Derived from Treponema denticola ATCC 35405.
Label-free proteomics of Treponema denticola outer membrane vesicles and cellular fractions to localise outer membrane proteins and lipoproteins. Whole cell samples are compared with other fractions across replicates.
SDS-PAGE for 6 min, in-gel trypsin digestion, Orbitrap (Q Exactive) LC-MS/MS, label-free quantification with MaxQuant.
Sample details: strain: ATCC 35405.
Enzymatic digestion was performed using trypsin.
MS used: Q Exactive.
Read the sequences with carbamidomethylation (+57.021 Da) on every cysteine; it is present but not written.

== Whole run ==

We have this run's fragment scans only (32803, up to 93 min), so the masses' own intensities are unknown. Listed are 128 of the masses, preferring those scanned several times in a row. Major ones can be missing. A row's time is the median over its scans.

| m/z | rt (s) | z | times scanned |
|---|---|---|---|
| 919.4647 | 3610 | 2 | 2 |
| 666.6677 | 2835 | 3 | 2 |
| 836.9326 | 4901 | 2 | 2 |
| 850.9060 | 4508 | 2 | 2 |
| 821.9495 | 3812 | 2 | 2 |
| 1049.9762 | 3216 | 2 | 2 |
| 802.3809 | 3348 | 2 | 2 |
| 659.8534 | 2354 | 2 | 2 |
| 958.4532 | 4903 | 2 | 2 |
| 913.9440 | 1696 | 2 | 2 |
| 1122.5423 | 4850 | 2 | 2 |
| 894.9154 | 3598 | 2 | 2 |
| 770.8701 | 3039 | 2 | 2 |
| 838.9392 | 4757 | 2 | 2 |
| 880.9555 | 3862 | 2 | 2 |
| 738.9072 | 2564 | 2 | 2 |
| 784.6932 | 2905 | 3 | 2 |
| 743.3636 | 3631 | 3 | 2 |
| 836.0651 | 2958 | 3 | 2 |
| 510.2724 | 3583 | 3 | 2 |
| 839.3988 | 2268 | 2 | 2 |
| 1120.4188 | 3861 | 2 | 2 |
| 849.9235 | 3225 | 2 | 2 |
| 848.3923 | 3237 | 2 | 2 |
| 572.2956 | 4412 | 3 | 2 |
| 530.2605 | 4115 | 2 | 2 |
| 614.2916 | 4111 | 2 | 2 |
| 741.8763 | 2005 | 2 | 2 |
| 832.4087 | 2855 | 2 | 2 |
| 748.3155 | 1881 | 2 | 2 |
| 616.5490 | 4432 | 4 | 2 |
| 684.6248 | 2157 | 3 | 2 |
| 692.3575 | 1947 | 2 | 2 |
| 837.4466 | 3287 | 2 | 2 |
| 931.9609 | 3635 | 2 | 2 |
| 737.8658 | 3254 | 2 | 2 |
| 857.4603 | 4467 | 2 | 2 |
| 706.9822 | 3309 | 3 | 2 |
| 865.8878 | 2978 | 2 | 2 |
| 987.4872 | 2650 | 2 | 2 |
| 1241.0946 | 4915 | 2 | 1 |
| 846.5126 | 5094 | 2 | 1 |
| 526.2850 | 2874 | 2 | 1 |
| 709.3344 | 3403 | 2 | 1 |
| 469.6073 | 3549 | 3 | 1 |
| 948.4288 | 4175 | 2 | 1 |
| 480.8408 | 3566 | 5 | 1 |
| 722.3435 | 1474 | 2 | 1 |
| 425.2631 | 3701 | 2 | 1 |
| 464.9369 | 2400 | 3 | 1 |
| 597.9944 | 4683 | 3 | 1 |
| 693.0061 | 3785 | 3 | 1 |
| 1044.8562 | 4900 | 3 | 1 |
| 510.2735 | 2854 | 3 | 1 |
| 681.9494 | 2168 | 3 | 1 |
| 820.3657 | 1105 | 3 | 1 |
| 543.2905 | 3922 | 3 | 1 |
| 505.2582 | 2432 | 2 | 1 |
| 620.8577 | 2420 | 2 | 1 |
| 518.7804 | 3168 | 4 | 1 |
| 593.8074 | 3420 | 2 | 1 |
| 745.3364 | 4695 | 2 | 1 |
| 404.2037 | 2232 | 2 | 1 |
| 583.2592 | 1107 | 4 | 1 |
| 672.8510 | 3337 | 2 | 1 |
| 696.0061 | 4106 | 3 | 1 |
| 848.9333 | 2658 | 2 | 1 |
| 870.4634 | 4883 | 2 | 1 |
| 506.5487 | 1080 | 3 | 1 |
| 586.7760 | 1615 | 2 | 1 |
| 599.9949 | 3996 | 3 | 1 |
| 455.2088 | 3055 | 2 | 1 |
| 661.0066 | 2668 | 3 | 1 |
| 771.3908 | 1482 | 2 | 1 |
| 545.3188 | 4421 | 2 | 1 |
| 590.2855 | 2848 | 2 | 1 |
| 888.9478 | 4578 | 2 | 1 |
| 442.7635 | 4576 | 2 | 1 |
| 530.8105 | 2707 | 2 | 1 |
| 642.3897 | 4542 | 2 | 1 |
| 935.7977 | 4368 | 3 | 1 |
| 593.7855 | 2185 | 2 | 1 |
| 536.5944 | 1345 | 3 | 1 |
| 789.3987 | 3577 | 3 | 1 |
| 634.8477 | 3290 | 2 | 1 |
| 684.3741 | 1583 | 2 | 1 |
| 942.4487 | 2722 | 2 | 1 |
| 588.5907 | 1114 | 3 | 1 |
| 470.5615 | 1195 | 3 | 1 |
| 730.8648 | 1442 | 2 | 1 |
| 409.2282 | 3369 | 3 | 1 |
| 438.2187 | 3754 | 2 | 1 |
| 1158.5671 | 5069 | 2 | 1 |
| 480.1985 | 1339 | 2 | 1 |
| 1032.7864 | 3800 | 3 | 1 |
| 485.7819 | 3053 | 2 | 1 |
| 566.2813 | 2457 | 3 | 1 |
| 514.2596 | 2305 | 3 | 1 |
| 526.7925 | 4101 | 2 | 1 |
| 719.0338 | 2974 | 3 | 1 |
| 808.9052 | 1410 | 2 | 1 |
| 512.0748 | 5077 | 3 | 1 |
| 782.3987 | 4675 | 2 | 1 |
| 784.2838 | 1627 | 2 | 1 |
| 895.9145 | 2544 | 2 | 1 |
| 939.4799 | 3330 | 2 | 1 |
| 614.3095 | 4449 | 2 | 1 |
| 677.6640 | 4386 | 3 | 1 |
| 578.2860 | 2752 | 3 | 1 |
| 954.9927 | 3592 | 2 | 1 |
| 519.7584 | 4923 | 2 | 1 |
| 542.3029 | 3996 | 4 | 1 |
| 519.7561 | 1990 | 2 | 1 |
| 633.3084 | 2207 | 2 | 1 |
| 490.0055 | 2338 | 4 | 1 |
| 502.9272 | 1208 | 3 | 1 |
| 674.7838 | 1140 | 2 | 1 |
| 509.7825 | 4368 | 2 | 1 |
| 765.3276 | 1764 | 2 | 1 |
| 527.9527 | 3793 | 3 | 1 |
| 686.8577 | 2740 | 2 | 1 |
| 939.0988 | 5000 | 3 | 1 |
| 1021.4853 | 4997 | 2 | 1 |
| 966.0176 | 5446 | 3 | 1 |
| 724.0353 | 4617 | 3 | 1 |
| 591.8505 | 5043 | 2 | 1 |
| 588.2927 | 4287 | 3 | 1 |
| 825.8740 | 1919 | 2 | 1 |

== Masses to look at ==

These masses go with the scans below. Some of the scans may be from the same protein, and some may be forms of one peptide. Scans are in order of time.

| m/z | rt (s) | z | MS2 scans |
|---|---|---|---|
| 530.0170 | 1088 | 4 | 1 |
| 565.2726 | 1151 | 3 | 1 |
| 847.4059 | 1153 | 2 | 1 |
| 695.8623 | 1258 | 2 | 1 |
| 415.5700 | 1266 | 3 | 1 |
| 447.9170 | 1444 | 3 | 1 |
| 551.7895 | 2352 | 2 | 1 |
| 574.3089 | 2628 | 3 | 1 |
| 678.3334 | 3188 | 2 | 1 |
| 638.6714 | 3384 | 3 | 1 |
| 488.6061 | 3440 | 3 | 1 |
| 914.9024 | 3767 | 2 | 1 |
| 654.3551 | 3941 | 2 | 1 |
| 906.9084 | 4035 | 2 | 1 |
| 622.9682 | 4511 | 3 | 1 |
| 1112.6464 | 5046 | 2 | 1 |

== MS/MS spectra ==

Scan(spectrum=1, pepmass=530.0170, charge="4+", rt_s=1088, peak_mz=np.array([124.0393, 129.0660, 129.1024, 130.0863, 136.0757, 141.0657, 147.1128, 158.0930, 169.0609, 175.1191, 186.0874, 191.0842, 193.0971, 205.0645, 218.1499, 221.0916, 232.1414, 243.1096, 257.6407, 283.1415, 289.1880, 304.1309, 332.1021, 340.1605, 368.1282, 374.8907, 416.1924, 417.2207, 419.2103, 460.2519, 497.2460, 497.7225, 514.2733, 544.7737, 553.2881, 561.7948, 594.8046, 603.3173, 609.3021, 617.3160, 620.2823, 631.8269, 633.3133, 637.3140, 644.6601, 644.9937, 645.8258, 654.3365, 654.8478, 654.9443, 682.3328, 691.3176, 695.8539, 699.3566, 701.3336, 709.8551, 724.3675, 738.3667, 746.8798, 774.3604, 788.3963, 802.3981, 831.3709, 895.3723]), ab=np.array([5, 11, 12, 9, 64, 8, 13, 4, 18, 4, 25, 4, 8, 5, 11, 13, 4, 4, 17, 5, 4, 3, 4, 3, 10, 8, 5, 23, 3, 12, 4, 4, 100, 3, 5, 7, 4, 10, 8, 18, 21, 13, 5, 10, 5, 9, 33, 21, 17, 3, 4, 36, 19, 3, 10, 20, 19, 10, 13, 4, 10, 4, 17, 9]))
Assignment: GQGNRPQRPGGQGQGQPGQGR
Estimated confidence: 0.99
From: Translation initiation factor IF-2 (infB, Q73NP6)
Annotation: 175.1191 is y1, 232.1414 is y2, 417.2207 is y4, 514.2733 is y5, 257.6407 is y5++, 699.3566 is y7, 644.6601 is y19+++, 186.0874 is b2, 243.1096 is b3, 738.3667 is b7, 553.2881 is b11++, 617.3160 is b12++, 645.8258 is b13++, 709.8551 is b14++, 802.3981 is b16++, 497.2460 is y5-NH3, 682.3328 is y7-NH3, 169.0609 is b2-NH3, 544.7737 is b11-NH3++, 637.3140 is b13-NH3++, 701.3336 is b14-NH3++, 158.0930 is a2, 283.1415 is GQP internal, 340.1605 is PGGQ internal, 644.9937 is y19+++ M+1

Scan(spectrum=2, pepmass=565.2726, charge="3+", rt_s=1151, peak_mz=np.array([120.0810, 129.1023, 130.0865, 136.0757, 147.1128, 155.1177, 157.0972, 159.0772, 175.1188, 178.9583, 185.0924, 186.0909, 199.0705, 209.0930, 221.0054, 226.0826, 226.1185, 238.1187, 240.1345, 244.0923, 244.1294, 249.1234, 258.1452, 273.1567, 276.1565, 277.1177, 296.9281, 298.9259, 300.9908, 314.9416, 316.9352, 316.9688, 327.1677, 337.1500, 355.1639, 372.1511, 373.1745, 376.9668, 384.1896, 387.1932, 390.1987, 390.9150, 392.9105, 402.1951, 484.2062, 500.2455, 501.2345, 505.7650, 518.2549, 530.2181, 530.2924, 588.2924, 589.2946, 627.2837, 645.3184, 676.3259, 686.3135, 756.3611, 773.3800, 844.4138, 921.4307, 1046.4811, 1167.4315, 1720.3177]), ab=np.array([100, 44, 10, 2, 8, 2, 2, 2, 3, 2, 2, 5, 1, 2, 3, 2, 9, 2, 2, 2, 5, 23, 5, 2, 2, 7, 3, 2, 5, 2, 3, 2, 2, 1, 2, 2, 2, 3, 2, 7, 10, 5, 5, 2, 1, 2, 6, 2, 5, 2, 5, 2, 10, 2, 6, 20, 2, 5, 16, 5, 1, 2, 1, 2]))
Assignment: FEDKKSDAPSAQNEK
Estimated confidence: 0.99
From: Translation initiation factor IF-2 (infB, Q73NP6)
Annotation: 147.1128 is y1, 276.1565 is y2, 390.1987 is y3, 518.2549 is y4, 589.2946 is y5, 676.3259 is y6, 773.3800 is y7, 387.1932 is y7++, 844.4138 is y8, 1046.4811 is y10, 277.1177 is b2, 921.4307 is b8, 129.1023 is y1-H2O, 130.0865 is y1-NH3, 258.1452 is y2-H2O, 373.1745 is y3-NH3, 500.2455 is y4-H2O, 501.2345 is y4-NH3, 249.1234 is a2, 157.0972 is PS-CO internal, 159.0772 is SA internal, 185.0924 is PS internal, 226.0826 is NE-H2O internal, 244.0923 is NE internal, 244.1294 is DK internal, 327.1677 is APSA internal, 372.1511 is QNE internal, 384.1896 is PSAQ internal, 402.1951 is KSDA internal, 120.0810 is imm. F

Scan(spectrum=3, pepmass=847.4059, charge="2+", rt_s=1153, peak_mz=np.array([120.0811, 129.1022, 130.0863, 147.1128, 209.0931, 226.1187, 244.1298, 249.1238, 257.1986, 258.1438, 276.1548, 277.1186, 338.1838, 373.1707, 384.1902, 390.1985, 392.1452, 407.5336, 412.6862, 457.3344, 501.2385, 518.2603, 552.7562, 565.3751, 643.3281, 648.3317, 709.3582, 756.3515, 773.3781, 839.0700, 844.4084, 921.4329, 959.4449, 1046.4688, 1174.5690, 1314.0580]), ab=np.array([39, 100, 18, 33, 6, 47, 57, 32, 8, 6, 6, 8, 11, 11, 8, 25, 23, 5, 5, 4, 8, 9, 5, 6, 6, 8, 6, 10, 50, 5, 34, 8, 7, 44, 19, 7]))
The same neutral mass as scan 2, in a different charge state and at about the same time. Shared peaks include scan 2's b8, y1, y2, y3, y4, y7, y8 and y10.
Assignment: FEDKKSDAPSAQNEK
Estimated confidence: 0.99
From: Translation initiation factor IF-2 (infB, Q73NP6)
Annotation: 147.1128 is y1, 276.1548 is y2, 390.1985 is y3, 518.2603 is y4, 773.3781 is y7, 844.4084 is y8, 959.4449 is y9, 1046.4688 is y10, 1174.5690 is y11, 709.3582 is y13++, 277.1186 is b2, 392.1452 is b3, 648.3317 is b5, 921.4329 is b8, 129.1022 is y1-H2O, 130.0863 is y1-NH3, 258.1438 is y2-H2O, 373.1707 is y3-NH3, 756.3515 is y7-NH3, 643.3281 is y12-NH3++, 249.1238 is a2, 244.1298 is DK internal, 257.1986 is KK internal, 384.1902 is PSAQ internal, 120.0811 is imm. F

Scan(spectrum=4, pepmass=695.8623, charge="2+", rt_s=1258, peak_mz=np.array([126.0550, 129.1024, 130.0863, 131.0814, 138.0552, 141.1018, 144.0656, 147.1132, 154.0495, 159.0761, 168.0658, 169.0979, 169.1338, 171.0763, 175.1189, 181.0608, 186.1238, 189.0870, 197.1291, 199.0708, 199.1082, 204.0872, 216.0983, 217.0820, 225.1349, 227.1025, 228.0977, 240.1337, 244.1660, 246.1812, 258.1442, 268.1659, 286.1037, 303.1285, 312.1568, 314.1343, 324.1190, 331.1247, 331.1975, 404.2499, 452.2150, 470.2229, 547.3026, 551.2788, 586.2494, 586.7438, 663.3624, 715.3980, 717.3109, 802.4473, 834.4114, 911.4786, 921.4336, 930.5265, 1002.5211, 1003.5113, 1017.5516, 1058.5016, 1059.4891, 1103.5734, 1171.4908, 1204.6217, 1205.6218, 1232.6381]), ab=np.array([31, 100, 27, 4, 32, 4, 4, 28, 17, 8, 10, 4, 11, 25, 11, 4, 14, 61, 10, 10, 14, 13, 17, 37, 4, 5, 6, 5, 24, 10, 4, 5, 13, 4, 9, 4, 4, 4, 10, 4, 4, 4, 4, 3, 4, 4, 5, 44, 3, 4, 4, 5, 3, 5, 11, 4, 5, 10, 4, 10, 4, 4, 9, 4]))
Assignment: ASSQSSKPAE(me)ASVK
Estimated confidence: 0.90
From: Translation initiation factor IF-2 (infB, Q73NP6)
Annotation: 147.1132 is y1, 246.1812 is y2, 404.2499 is y4, 547.3026 is y5, 715.3980 is y7, 930.5265 is y9, 1017.5516 is y10, 1232.6381 is y12, 159.0761 is b2, 1058.5016 is b11, 129.1024 is y1-H2O, 130.0863 is y1-NH3, 228.0977 is b3-H2O, 131.0814 is a2, 240.1337 is ASV-H2O internal, 258.1442 is ASV internal, 303.1285 is SSQ internal, 312.1568 is PAE(me) internal, 470.2229 is PAE(me)AS internal

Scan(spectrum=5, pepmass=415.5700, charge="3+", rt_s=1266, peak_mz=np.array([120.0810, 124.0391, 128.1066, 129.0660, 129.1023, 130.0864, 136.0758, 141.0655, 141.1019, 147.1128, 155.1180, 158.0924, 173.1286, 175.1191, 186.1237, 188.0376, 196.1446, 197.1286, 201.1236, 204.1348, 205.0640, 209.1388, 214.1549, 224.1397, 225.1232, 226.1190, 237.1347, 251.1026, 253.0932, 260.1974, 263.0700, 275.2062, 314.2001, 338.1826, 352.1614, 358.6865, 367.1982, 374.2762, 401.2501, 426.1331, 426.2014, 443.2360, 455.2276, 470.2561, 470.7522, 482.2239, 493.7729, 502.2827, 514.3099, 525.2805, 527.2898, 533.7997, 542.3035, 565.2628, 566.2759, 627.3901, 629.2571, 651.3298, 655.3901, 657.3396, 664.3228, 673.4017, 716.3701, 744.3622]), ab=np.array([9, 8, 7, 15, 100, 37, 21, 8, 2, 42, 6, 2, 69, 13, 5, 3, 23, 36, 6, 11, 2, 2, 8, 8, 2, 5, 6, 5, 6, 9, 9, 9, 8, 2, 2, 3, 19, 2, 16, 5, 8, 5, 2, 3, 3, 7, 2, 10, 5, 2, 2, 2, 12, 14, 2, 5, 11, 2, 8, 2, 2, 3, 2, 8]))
Assignment: QISDKRQELK
Estimated confidence: 0.90
From: Translation initiation factor IF-2 (infB, Q73NP6)
Annotation: 147.1128 is y1, 260.1974 is y2, 673.4017 is y5, 401.2501 is y6++, 502.2827 is y8++, 129.1023 is y1-H2O, 130.0864 is y1-NH3, 655.3901 is y5-H2O, 493.7729 is y8-NH3++, 224.1397 is b2-H2O, 225.1232 is b2-NH3, 426.2014 is b4-H2O, 214.1549 is a2, 542.3035 is KRQE internal

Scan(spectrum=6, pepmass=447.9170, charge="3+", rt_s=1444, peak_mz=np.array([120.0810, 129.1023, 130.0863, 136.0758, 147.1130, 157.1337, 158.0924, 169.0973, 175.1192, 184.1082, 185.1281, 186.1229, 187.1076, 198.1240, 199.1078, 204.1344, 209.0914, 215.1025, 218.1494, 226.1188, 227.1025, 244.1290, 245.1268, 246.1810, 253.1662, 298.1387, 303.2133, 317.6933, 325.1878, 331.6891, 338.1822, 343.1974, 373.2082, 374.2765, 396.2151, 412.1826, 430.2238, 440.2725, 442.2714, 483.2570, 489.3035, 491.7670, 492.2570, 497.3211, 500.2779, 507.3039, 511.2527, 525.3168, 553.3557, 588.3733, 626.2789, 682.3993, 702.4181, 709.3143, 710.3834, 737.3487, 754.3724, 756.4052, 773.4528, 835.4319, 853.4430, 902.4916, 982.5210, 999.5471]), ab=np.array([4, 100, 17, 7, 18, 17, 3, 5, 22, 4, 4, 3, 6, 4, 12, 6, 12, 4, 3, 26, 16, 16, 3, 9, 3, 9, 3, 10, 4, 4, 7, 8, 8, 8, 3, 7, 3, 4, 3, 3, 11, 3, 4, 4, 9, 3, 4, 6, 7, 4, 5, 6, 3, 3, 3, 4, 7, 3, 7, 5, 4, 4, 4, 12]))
Assignment: VDKPEANVDKVK
Estimated confidence: 0.99
From: Translation initiation factor IF-2 (infB, Q73NP6)
Annotation: 147.1130 is y1, 246.1810 is y2, 374.2765 is y3, 489.3035 is y4, 588.3733 is y5, 702.4181 is y6, 773.4528 is y7, 902.4916 is y8, 999.5471 is y9, 500.2779 is y9++, 215.1025 is b2, 343.1974 is b3, 754.3724 is b7, 853.4430 is b8, 129.1023 is y1-H2O, 130.0863 is y1-NH3, 982.5210 is y9-NH3, 491.7670 is y9-NH3++, 325.1878 is b3-H2O, 737.3487 is b7-NH3, 835.4319 is b8-H2O, 187.1076 is a2, 298.1387 is PEA internal, 412.1826 is PEAN internal, 511.2527 is PEANV internal, 626.2789 is PEANVD internal
Probably co-isolated: IRGPTHELHKR/3 at m/z 448.59, with 175.1192 is y1, 303.2133 is y2, 440.2725 is y3, 525.3168 is b5, 553.3557 is y4, 682.3993 is y5

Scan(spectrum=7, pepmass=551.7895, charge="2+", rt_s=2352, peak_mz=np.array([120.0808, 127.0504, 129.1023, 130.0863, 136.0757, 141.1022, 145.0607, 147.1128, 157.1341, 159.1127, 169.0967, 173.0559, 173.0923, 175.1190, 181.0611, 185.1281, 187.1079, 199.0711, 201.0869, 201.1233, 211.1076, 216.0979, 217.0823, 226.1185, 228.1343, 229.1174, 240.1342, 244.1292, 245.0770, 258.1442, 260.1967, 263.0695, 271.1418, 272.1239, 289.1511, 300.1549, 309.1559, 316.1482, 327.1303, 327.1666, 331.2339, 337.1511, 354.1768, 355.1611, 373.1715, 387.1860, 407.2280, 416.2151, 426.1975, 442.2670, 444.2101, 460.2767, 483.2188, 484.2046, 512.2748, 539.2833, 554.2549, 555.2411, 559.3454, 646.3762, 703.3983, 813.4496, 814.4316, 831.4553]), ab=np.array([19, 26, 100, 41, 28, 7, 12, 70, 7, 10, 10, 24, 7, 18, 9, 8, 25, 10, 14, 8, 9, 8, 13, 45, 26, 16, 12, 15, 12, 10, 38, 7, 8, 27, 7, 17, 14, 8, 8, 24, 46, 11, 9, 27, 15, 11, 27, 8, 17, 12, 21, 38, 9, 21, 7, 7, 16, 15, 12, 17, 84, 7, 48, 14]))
Assignment: GDVQGSVEALK
Estimated confidence: 0.99
From: Translation initiation factor IF-2 (infB, Q73NP6)
Annotation: 147.1128 is y1, 260.1967 is y2, 331.2339 is y3, 460.2767 is y4, 559.3454 is y5, 646.3762 is y6, 703.3983 is y7, 831.4553 is y8, 173.0559 is b2, 272.1239 is b3, 129.1023 is y1-H2O, 130.0863 is y1-NH3, 442.2670 is y4-H2O, 813.4496 is y8-H2O, 814.4316 is y8-NH3, 407.2280 is y8-H2O++, 145.0607 is a2, 244.1292 is a3, 157.1341 is AL-CO internal, 159.1127 is SV-CO internal, 169.0967 is SV-H2O internal, 173.0923 is EA-CO internal, 185.1281 is AL internal, 187.1079 is SV internal, 201.0869 is EA internal, 201.1233 is VE-CO internal, 211.1076 is VE-H2O internal, 228.1343 is VQ internal, 229.1174 is VE internal, 300.1549 is VEA internal, 316.1482 is SVE internal, 373.1715 is GSVE internal, 387.1860 is SVEA internal

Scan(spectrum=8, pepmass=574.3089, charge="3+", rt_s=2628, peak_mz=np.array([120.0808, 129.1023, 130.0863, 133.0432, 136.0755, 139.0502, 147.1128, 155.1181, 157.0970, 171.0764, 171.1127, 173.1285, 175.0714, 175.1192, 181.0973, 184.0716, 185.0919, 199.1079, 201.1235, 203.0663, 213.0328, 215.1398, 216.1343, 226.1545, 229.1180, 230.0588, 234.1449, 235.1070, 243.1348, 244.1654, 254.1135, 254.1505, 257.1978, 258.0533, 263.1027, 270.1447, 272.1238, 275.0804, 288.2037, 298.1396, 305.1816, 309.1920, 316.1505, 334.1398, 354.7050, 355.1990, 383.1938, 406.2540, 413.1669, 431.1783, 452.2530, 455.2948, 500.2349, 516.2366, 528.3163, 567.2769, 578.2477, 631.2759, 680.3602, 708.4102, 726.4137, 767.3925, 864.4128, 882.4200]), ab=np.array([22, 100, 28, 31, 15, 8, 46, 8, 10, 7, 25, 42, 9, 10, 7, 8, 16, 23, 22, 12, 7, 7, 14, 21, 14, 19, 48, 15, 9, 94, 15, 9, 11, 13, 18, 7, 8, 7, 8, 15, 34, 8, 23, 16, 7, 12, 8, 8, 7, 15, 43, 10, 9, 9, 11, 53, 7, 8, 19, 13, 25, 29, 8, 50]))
Assignment: KKPTPSSIDSIDFASK
Estimated confidence: 0.99
From: Translation initiation factor IF-2 (infB, Q73NP6)
Annotation: 147.1128 is y1, 234.1449 is y2, 305.1816 is y3, 452.2530 is y4, 567.2769 is y5, 680.3602 is y6, 767.3925 is y7, 882.4200 is y8, 257.1978 is b2, 129.1023 is b2++, 455.2948 is b4, 726.4137 is b7, 130.0863 is y1-NH3, 216.1343 is y2-H2O, 864.4128 is y8-H2O, 708.4102 is b7-H2O, 354.7050 is b7-H2O++, 355.1990 is b7-NH3++, 157.0970 is PS-CO internal, 171.1127 is PT-CO internal, 173.1285 is SI-CO internal, 175.0714 is SS internal, 181.0973 is PT-H2O internal, 185.0919 is PS internal, 199.1079 is PT internal, 201.1235 is SI internal, 203.0663 is DS internal, 226.1545 is KP internal, 229.1180 is ID internal, 235.1070 is DF-CO internal, 254.1135 is PSS-H2O internal, 263.1027 is DF internal, 272.1238 is PSS internal, 298.1396 is SID-H2O internal, 316.1505 is SID internal, 334.1398 is DFA internal, 383.1938 is PTPS internal, 431.1783 is DSID internal, 500.2349 is PSSID internal, 120.0808 is imm. F

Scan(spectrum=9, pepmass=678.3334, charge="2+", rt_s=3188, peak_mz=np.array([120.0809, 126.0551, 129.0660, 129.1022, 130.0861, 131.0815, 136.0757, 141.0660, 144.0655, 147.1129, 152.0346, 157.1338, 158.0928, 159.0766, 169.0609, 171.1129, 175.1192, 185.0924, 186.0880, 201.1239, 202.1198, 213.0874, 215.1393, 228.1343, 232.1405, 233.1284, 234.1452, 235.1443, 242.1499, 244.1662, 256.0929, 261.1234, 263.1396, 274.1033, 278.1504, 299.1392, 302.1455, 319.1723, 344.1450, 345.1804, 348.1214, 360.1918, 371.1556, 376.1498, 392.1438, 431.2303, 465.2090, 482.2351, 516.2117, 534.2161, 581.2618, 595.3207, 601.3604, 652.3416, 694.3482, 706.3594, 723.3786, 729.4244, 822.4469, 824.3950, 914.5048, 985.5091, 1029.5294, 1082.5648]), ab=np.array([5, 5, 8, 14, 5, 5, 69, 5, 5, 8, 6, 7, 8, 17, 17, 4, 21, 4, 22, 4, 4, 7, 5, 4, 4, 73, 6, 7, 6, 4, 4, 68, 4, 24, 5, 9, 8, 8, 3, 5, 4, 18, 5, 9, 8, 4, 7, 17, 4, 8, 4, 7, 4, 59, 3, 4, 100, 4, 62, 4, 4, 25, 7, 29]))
Assignment: TGDPYVAGIYSGR
Estimated confidence: 0.99
From: Translation initiation factor IF-2 (infB, Q73NP6)
Annotation: 175.1192 is y1, 232.1405 is y2, 319.1723 is y3, 482.2351 is y4, 595.3207 is y5, 652.3416 is y6, 723.3786 is y7, 822.4469 is y8, 985.5091 is y9, 1082.5648 is y10, 159.0766 is b2, 274.1033 is b3, 371.1556 is b4, 534.2161 is b5, 158.0928 is y1-NH3, 302.1455 is y3-NH3, 465.2090 is y4-NH3, 141.0660 is b2-H2O, 256.0929 is b3-H2O, 516.2117 is b5-H2O, 131.0815 is a2, 129.0660 is AG internal, 171.1129 is VA internal, 185.0924 is DP-CO internal, 213.0874 is DP internal, 228.1343 is VAG internal, 233.1284 is PY-CO internal, 235.1443 is YV-CO internal, 242.1499 is AGI internal, 261.1234 is PY internal, 263.1396 is YV internal, 360.1918 is PYV internal, 376.1498 is DPY internal, 431.2303 is PYVA internal, 136.0757 is imm. Y

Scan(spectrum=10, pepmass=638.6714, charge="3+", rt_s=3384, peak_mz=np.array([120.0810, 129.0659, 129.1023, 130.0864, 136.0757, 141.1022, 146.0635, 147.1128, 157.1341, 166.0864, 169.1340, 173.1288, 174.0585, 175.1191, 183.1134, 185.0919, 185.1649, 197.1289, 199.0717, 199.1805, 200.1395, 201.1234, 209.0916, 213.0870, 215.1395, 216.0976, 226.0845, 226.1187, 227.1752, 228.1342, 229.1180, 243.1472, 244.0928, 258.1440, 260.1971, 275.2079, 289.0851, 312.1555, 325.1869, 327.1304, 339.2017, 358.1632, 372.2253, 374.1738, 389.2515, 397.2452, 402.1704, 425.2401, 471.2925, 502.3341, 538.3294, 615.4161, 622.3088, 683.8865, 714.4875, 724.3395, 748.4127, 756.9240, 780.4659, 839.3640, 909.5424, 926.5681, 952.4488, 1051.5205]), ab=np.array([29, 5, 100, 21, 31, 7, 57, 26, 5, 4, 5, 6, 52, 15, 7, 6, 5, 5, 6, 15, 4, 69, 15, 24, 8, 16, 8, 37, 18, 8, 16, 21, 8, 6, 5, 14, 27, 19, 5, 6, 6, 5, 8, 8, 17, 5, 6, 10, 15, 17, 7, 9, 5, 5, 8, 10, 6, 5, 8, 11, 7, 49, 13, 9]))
Assignment: (ac)-MDIENTNKPDVILNKK
Estimated confidence: 0.99
From: Translation initiation factor IF-2 (infB, Q73NP6)
Annotation: 147.1128 is y1, 275.2079 is y2, 389.2515 is y3, 502.3341 is y4, 615.4161 is y5, 714.4875 is y6, 926.5681 is y8, 756.9240 is y13++, 174.0585 is b1, 289.0851 is b2, 402.1704 is b3, 129.1023 is y1-H2O, 130.0864 is y1-NH3, 372.2253 is y3-NH3, 909.5424 is y8-NH3, 683.8865 is y12-NH3++, 748.4127 is y13-NH3++, 146.0635 is a1, 374.1738 is a3, 312.1555 is PDV internal, 358.1632 is DIE internal, 425.2401 is PDVI internal
Probably co-isolated: LLVIDNGSYGAR/2 at m/z 639.35, with 175.1191 is y1, 227.1752 is b2, 724.3395 is y7, 839.3640 is y8, 952.4488 is y9, 1051.5205 is y10

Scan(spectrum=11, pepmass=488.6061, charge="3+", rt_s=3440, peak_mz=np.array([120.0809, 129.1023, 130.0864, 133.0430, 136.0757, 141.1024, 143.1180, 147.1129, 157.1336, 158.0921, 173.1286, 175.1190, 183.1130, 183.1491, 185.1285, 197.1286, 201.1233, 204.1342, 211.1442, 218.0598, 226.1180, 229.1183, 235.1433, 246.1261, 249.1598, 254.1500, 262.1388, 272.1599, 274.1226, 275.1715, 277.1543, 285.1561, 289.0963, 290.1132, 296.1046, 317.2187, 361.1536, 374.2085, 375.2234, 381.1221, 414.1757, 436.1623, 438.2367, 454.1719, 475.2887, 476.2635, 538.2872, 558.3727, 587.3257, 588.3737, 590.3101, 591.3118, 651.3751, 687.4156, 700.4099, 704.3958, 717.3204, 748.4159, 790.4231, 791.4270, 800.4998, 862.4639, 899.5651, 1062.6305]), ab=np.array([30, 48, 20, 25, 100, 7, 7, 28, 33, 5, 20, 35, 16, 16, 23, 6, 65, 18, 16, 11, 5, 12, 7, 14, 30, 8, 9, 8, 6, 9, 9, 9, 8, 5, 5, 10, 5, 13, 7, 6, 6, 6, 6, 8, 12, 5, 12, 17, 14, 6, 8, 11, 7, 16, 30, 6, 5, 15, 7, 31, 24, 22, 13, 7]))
Assignment: IAGCYVLEGVVKR
Estimated confidence: 0.98
From: Translation initiation factor IF-2 (infB, Q73NP6)
Annotation: 175.1190 is y1, 558.3727 is y5, 687.4156 is y6, 800.4998 is y7, 899.5651 is y8, 1062.6305 is y9, 185.1285 is b2, 158.0921 is y1-NH3, 157.1336 is a2, 289.0963 is AGC internal, 381.1221 is GCY internal, 133.0430 is imm. C(cam), 136.0757 is imm. Y
Probably co-isolated: IASLNGLMR/2 at m/z 487.78, with 272.1599 is b3, 476.2635 is y4, 590.3101 is y5, 790.4231 is y7

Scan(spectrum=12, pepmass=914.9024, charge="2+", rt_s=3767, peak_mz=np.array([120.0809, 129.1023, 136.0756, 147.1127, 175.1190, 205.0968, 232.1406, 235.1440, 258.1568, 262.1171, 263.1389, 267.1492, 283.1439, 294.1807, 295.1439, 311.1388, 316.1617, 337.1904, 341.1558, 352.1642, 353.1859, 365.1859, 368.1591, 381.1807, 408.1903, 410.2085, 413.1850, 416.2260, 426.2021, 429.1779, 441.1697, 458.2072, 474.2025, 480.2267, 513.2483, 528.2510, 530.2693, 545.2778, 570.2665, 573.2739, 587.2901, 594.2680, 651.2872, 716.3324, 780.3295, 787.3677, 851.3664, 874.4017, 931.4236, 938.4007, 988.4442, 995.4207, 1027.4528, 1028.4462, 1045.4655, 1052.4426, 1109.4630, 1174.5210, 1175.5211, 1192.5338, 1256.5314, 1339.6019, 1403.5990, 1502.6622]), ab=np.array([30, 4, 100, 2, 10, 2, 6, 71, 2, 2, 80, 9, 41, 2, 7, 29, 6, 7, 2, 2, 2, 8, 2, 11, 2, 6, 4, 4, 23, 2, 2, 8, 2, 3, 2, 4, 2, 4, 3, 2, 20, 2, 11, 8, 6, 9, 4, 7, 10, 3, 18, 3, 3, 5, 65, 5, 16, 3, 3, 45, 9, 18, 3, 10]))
Assignment: YVYFFGGGSAEGNGTM(ox)R
Estimated confidence: 0.99
From: Pyruvate, phosphate dikinase (ppdK, Q73MK7)
Annotation: 175.1190 is y1, 480.2267 is y4, 594.2680 is y5, 651.2872 is y6, 780.3295 is y7, 851.3664 is y8, 938.4007 is y9, 995.4207 is y10, 1052.4426 is y11, 1109.4630 is y12, 1256.5314 is y13, 1403.5990 is y14, 263.1389 is b2, 426.2021 is b3, 573.2739 is b4, 258.1568 is y2-CH4SO, 416.2260 is y4-CH4SO, 530.2693 is y5-CH4SO, 587.2901 is y6-CH4SO, 716.3324 is y7-CH4SO, 787.3677 is y8-CH4SO, 874.4017 is y9-CH4SO, 931.4236 is y10-CH4SO, 988.4442 is y11-CH4SO, 1045.4655 is y12-CH4SO, 1192.5338 is y13-CH4SO, 1339.6019 is y14-CH4SO, 1502.6622 is y15-CH4SO, 408.1903 is b3-H2O, 235.1440 is a2, 545.2778 is a4, 205.0968 is FG internal, 262.1171 is FGG internal, 267.1492 is FF-CO internal, 283.1439 is YF-CO internal, 295.1439 is FF internal, 311.1388 is YF internal, 352.1642 is FFG internal, 410.2085 is VYF internal, 458.2072 is YFF internal, 120.0809 is imm. F, 136.0756 is imm. Y

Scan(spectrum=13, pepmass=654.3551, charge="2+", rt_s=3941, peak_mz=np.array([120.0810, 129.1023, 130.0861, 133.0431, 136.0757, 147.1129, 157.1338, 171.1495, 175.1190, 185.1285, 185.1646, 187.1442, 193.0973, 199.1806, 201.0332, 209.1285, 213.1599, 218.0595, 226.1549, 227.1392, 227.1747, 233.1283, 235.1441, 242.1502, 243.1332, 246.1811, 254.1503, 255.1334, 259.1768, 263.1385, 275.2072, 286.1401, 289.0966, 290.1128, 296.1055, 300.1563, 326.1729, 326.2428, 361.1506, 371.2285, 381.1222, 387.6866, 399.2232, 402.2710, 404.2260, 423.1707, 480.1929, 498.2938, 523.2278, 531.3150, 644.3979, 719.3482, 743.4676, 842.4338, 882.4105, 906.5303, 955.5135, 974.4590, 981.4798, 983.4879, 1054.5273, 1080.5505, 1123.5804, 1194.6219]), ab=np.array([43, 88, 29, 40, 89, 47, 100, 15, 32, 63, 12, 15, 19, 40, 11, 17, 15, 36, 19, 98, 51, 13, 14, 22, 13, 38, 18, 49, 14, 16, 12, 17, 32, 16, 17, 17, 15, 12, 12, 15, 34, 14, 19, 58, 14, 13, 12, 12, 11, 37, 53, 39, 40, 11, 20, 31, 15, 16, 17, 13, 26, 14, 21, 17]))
Against scan 11, the neutral mass is about 156.10 Da lighter. Shared peaks include that scan's b2. Moved by the same mass: scan 11's y5 to 402.2710 (y4 here), y6 to 531.3150 (y5 here), y7 to 644.3979 (y6 here), y8 to 743.4676 (y7 here), y9 to 906.5303 (y8 here).
Assignment: IAGCYVLEGVVK
Estimated confidence: 0.99
From: Translation initiation factor IF-2 (infB, Q73NP6)
Annotation: 147.1129 is y1, 246.1811 is y2, 402.2710 is y4, 531.3150 is y5, 644.3979 is y6, 743.4676 is y7, 906.5303 is y8, 1123.5804 is y10, 1194.6219 is y11, 185.1285 is b2, 242.1502 is b3, 129.1023 is y1-H2O, 130.0861 is y1-NH3, 157.1338 is a2, 286.1401 is EGV internal, 289.0966 is AGC internal, 300.1563 is LEG internal, 381.1222 is GCY internal, 399.2232 is VLEG internal, 423.1707 is CYV internal, 480.1929 is GCYV internal, 133.0431 is imm. C(cam), 136.0757 is imm. Y

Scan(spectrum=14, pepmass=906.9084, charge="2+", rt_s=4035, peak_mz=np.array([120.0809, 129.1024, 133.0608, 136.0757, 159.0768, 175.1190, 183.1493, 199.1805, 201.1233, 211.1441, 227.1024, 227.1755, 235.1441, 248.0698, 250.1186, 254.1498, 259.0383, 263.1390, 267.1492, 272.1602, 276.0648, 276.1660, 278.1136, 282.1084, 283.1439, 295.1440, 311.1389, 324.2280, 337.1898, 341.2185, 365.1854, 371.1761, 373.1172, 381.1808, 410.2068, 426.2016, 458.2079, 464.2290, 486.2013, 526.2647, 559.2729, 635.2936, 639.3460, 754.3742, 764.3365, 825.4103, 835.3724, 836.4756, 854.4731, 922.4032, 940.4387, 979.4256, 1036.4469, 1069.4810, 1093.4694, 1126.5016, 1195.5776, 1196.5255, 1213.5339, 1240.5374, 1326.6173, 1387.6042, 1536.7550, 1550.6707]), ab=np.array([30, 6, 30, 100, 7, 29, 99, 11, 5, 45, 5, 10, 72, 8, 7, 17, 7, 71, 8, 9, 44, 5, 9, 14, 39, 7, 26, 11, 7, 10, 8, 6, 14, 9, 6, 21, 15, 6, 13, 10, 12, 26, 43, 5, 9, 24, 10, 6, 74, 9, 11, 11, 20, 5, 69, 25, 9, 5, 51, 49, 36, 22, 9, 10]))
Compared with scan 12, the neutral mass is about 15.99 Da lighter. The peaks in common include that scan's b2, b3 and y1. Shifted by that mass: scan 12's y4 to 464.2290, y6 to 635.2936, y7 to 764.3365, y8 to 835.3724, y9 to 922.4032.
Assignment: YVYFFGGGSAEGNGTMR
Estimated confidence: 0.99
From: Pyruvate, phosphate dikinase (ppdK, Q73MK7)
Annotation: 175.1190 is y1, 464.2290 is y4, 635.2936 is y6, 764.3365 is y7, 835.3724 is y8, 922.4032 is y9, 979.4256 is y10, 1036.4469 is y11, 1093.4694 is y12, 1240.5374 is y13, 1387.6042 is y14, 1550.6707 is y15, 263.1390 is b2, 426.2016 is b3, 235.1441 is a2, 159.0768 is SA internal, 267.1492 is FF-CO internal, 283.1439 is YF-CO internal, 295.1440 is FF internal, 311.1389 is YF internal, 410.2068 is VYF internal, 458.2079 is YFF internal, 120.0809 is imm. F, 136.0757 is imm. Y

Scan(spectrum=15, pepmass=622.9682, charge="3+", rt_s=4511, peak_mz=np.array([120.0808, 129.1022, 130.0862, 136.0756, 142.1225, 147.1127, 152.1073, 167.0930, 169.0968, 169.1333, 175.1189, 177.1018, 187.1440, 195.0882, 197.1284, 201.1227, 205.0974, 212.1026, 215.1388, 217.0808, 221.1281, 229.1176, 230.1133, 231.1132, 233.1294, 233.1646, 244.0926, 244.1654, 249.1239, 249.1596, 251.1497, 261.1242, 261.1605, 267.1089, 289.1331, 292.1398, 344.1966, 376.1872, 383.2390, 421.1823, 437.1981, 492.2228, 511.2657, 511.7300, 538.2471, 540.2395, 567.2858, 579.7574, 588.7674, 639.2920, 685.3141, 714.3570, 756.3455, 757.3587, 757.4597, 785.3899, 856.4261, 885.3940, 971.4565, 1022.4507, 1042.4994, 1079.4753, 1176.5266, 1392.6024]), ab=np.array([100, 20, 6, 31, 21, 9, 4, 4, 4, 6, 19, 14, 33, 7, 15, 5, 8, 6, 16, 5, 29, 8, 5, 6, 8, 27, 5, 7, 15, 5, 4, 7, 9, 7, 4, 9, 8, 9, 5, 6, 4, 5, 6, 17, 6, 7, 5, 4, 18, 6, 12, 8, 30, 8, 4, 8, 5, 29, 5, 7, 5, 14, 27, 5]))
Assignment: ITFLDTPGHEAFTMMR
Estimated confidence: 0.99
From: Translation initiation factor IF-2 (infB, Q73NP6)
Annotation: 175.1189 is y1, 437.1981 is y3, 538.2471 is y4, 685.3141 is y5, 756.3455 is y6, 885.3940 is y7, 1022.4507 is y8, 511.7300 is y8++, 1079.4753 is y9, 540.2395 is y9++, 1176.5266 is y10, 588.7674 is y10++, 639.2920 is y11++, 1392.6024 is y12, 215.1388 is b2, 289.1331 is y2-NH3, 579.7574 is y10-H2O++, 197.1284 is b2-H2O, 344.1966 is b3-H2O, 187.1440 is a2, 167.0930 is GH-CO internal, 195.0882 is GH internal, 201.1227 is LD-CO internal, 217.0808 is DT internal, 221.1281 is TF-CO internal, 229.1176 is LD internal, 231.1132 is TF-H2O internal, 233.1646 is FL-CO internal, 249.1239 is TF internal, 261.1605 is FL internal, 267.1089 is HE internal, 292.1398 is PGH internal, 376.1872 is FLD internal, 421.1823 is PGHE internal, 492.2228 is PGHEA internal, 120.0808 is imm. F

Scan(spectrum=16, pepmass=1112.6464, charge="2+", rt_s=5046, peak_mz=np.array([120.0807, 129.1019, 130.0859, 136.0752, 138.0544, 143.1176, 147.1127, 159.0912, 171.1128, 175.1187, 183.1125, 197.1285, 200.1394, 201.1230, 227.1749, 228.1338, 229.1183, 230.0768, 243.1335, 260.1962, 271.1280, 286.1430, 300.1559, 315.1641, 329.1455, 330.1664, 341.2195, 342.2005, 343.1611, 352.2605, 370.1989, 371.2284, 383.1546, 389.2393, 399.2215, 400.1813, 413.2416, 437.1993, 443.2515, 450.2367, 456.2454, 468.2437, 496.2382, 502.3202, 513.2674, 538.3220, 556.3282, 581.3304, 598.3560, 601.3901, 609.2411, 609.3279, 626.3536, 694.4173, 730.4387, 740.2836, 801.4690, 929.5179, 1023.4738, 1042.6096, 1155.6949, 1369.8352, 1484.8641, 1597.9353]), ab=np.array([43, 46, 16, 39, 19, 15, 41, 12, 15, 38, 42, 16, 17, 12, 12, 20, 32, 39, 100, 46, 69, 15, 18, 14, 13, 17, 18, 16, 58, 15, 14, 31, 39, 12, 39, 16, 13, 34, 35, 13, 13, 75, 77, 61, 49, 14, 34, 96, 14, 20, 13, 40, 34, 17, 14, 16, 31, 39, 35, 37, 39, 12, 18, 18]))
Assignment: LGLDNLLDTILLQAEVLELK as its M+1 isotope
Estimated confidence: 0.99
From: Translation initiation factor IF-2 (infB, Q73NP6)
Annotation: 147.1127 is y1, 260.1962 is y2, 389.2393 is y3, 502.3202 is y4, 601.3901 is y5, 730.4387 is y6, 801.4690 is y7, 929.5179 is y8, 1042.6096 is y9, 1155.6949 is y10, 1369.8352 is y12, 1484.8641 is y13, 1597.9353 is y14, 171.1128 is b2, 399.2215 is b4, 513.2674 is b5, 626.3536 is b6, 129.1019 is y1-H2O, 130.0859 is y1-NH3, 371.2284 is y3-H2O, 496.2382 is b5-NH3, 609.3279 is b6-NH3, 143.1176 is a2, 598.3560 is a6, 300.1559 is AEV internal, 329.1455 is QAE internal, 330.1664 is LDT internal, 341.2195 is NLL internal, 342.2005 is LLD internal, 343.1611 is LDN internal, 400.1813 is GLDN internal, 413.2416 is AEVL internal, 443.2515 is LLDT internal, 456.2454 is LDNL internal

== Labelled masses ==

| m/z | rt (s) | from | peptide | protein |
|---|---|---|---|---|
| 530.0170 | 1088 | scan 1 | GQGNRPQRPGGQGQGQPGQGR | infB |
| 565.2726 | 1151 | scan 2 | FEDKKSDAPSAQNEK | infB |
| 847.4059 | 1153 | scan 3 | FEDKKSDAPSAQNEK | infB |
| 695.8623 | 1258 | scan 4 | ASSQSSKPAE(me)ASVK | infB |
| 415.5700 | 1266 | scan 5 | QISDKRQELK | infB |
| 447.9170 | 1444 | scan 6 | VDKPEANVDKVK | infB |
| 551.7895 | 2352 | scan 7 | GDVQGSVEALK | infB |
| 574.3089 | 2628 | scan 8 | KKPTPSSIDSIDFASK | infB |
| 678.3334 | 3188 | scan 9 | TGDPYVAGIYSGR | infB |
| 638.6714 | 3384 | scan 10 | (ac)-MDIENTNKPDVILNKK | infB |
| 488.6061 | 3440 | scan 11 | IAGCYVLEGVVKR | infB |
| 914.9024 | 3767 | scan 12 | YVYFFGGGSAEGNGTM(ox)R | ppdK |
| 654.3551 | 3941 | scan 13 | IAGCYVLEGVVK | infB |
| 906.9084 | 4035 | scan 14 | YVYFFGGGSAEGNGTMR | ppdK |
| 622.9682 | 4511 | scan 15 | ITFLDTPGHEAFTMMR | infB |
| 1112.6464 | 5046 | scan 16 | LGLDNLLDTILLQAEVLELK as its M+1 isotope | infB |

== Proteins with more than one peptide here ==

- Scans 1, 2, 3, 4, 5, 6, 7, 8, 9, 10, 11, 13, 15 and 16: 13 peptides of Translation initiation factor IF-2 (infB, Q73NP6). These scans cover residues 1-16, 74-87, 105-119, 135-150, 169-189, 426-441, 486-497, 525-544, 579-591, 638-647, 681-691 and 799-811 of its 896 residues.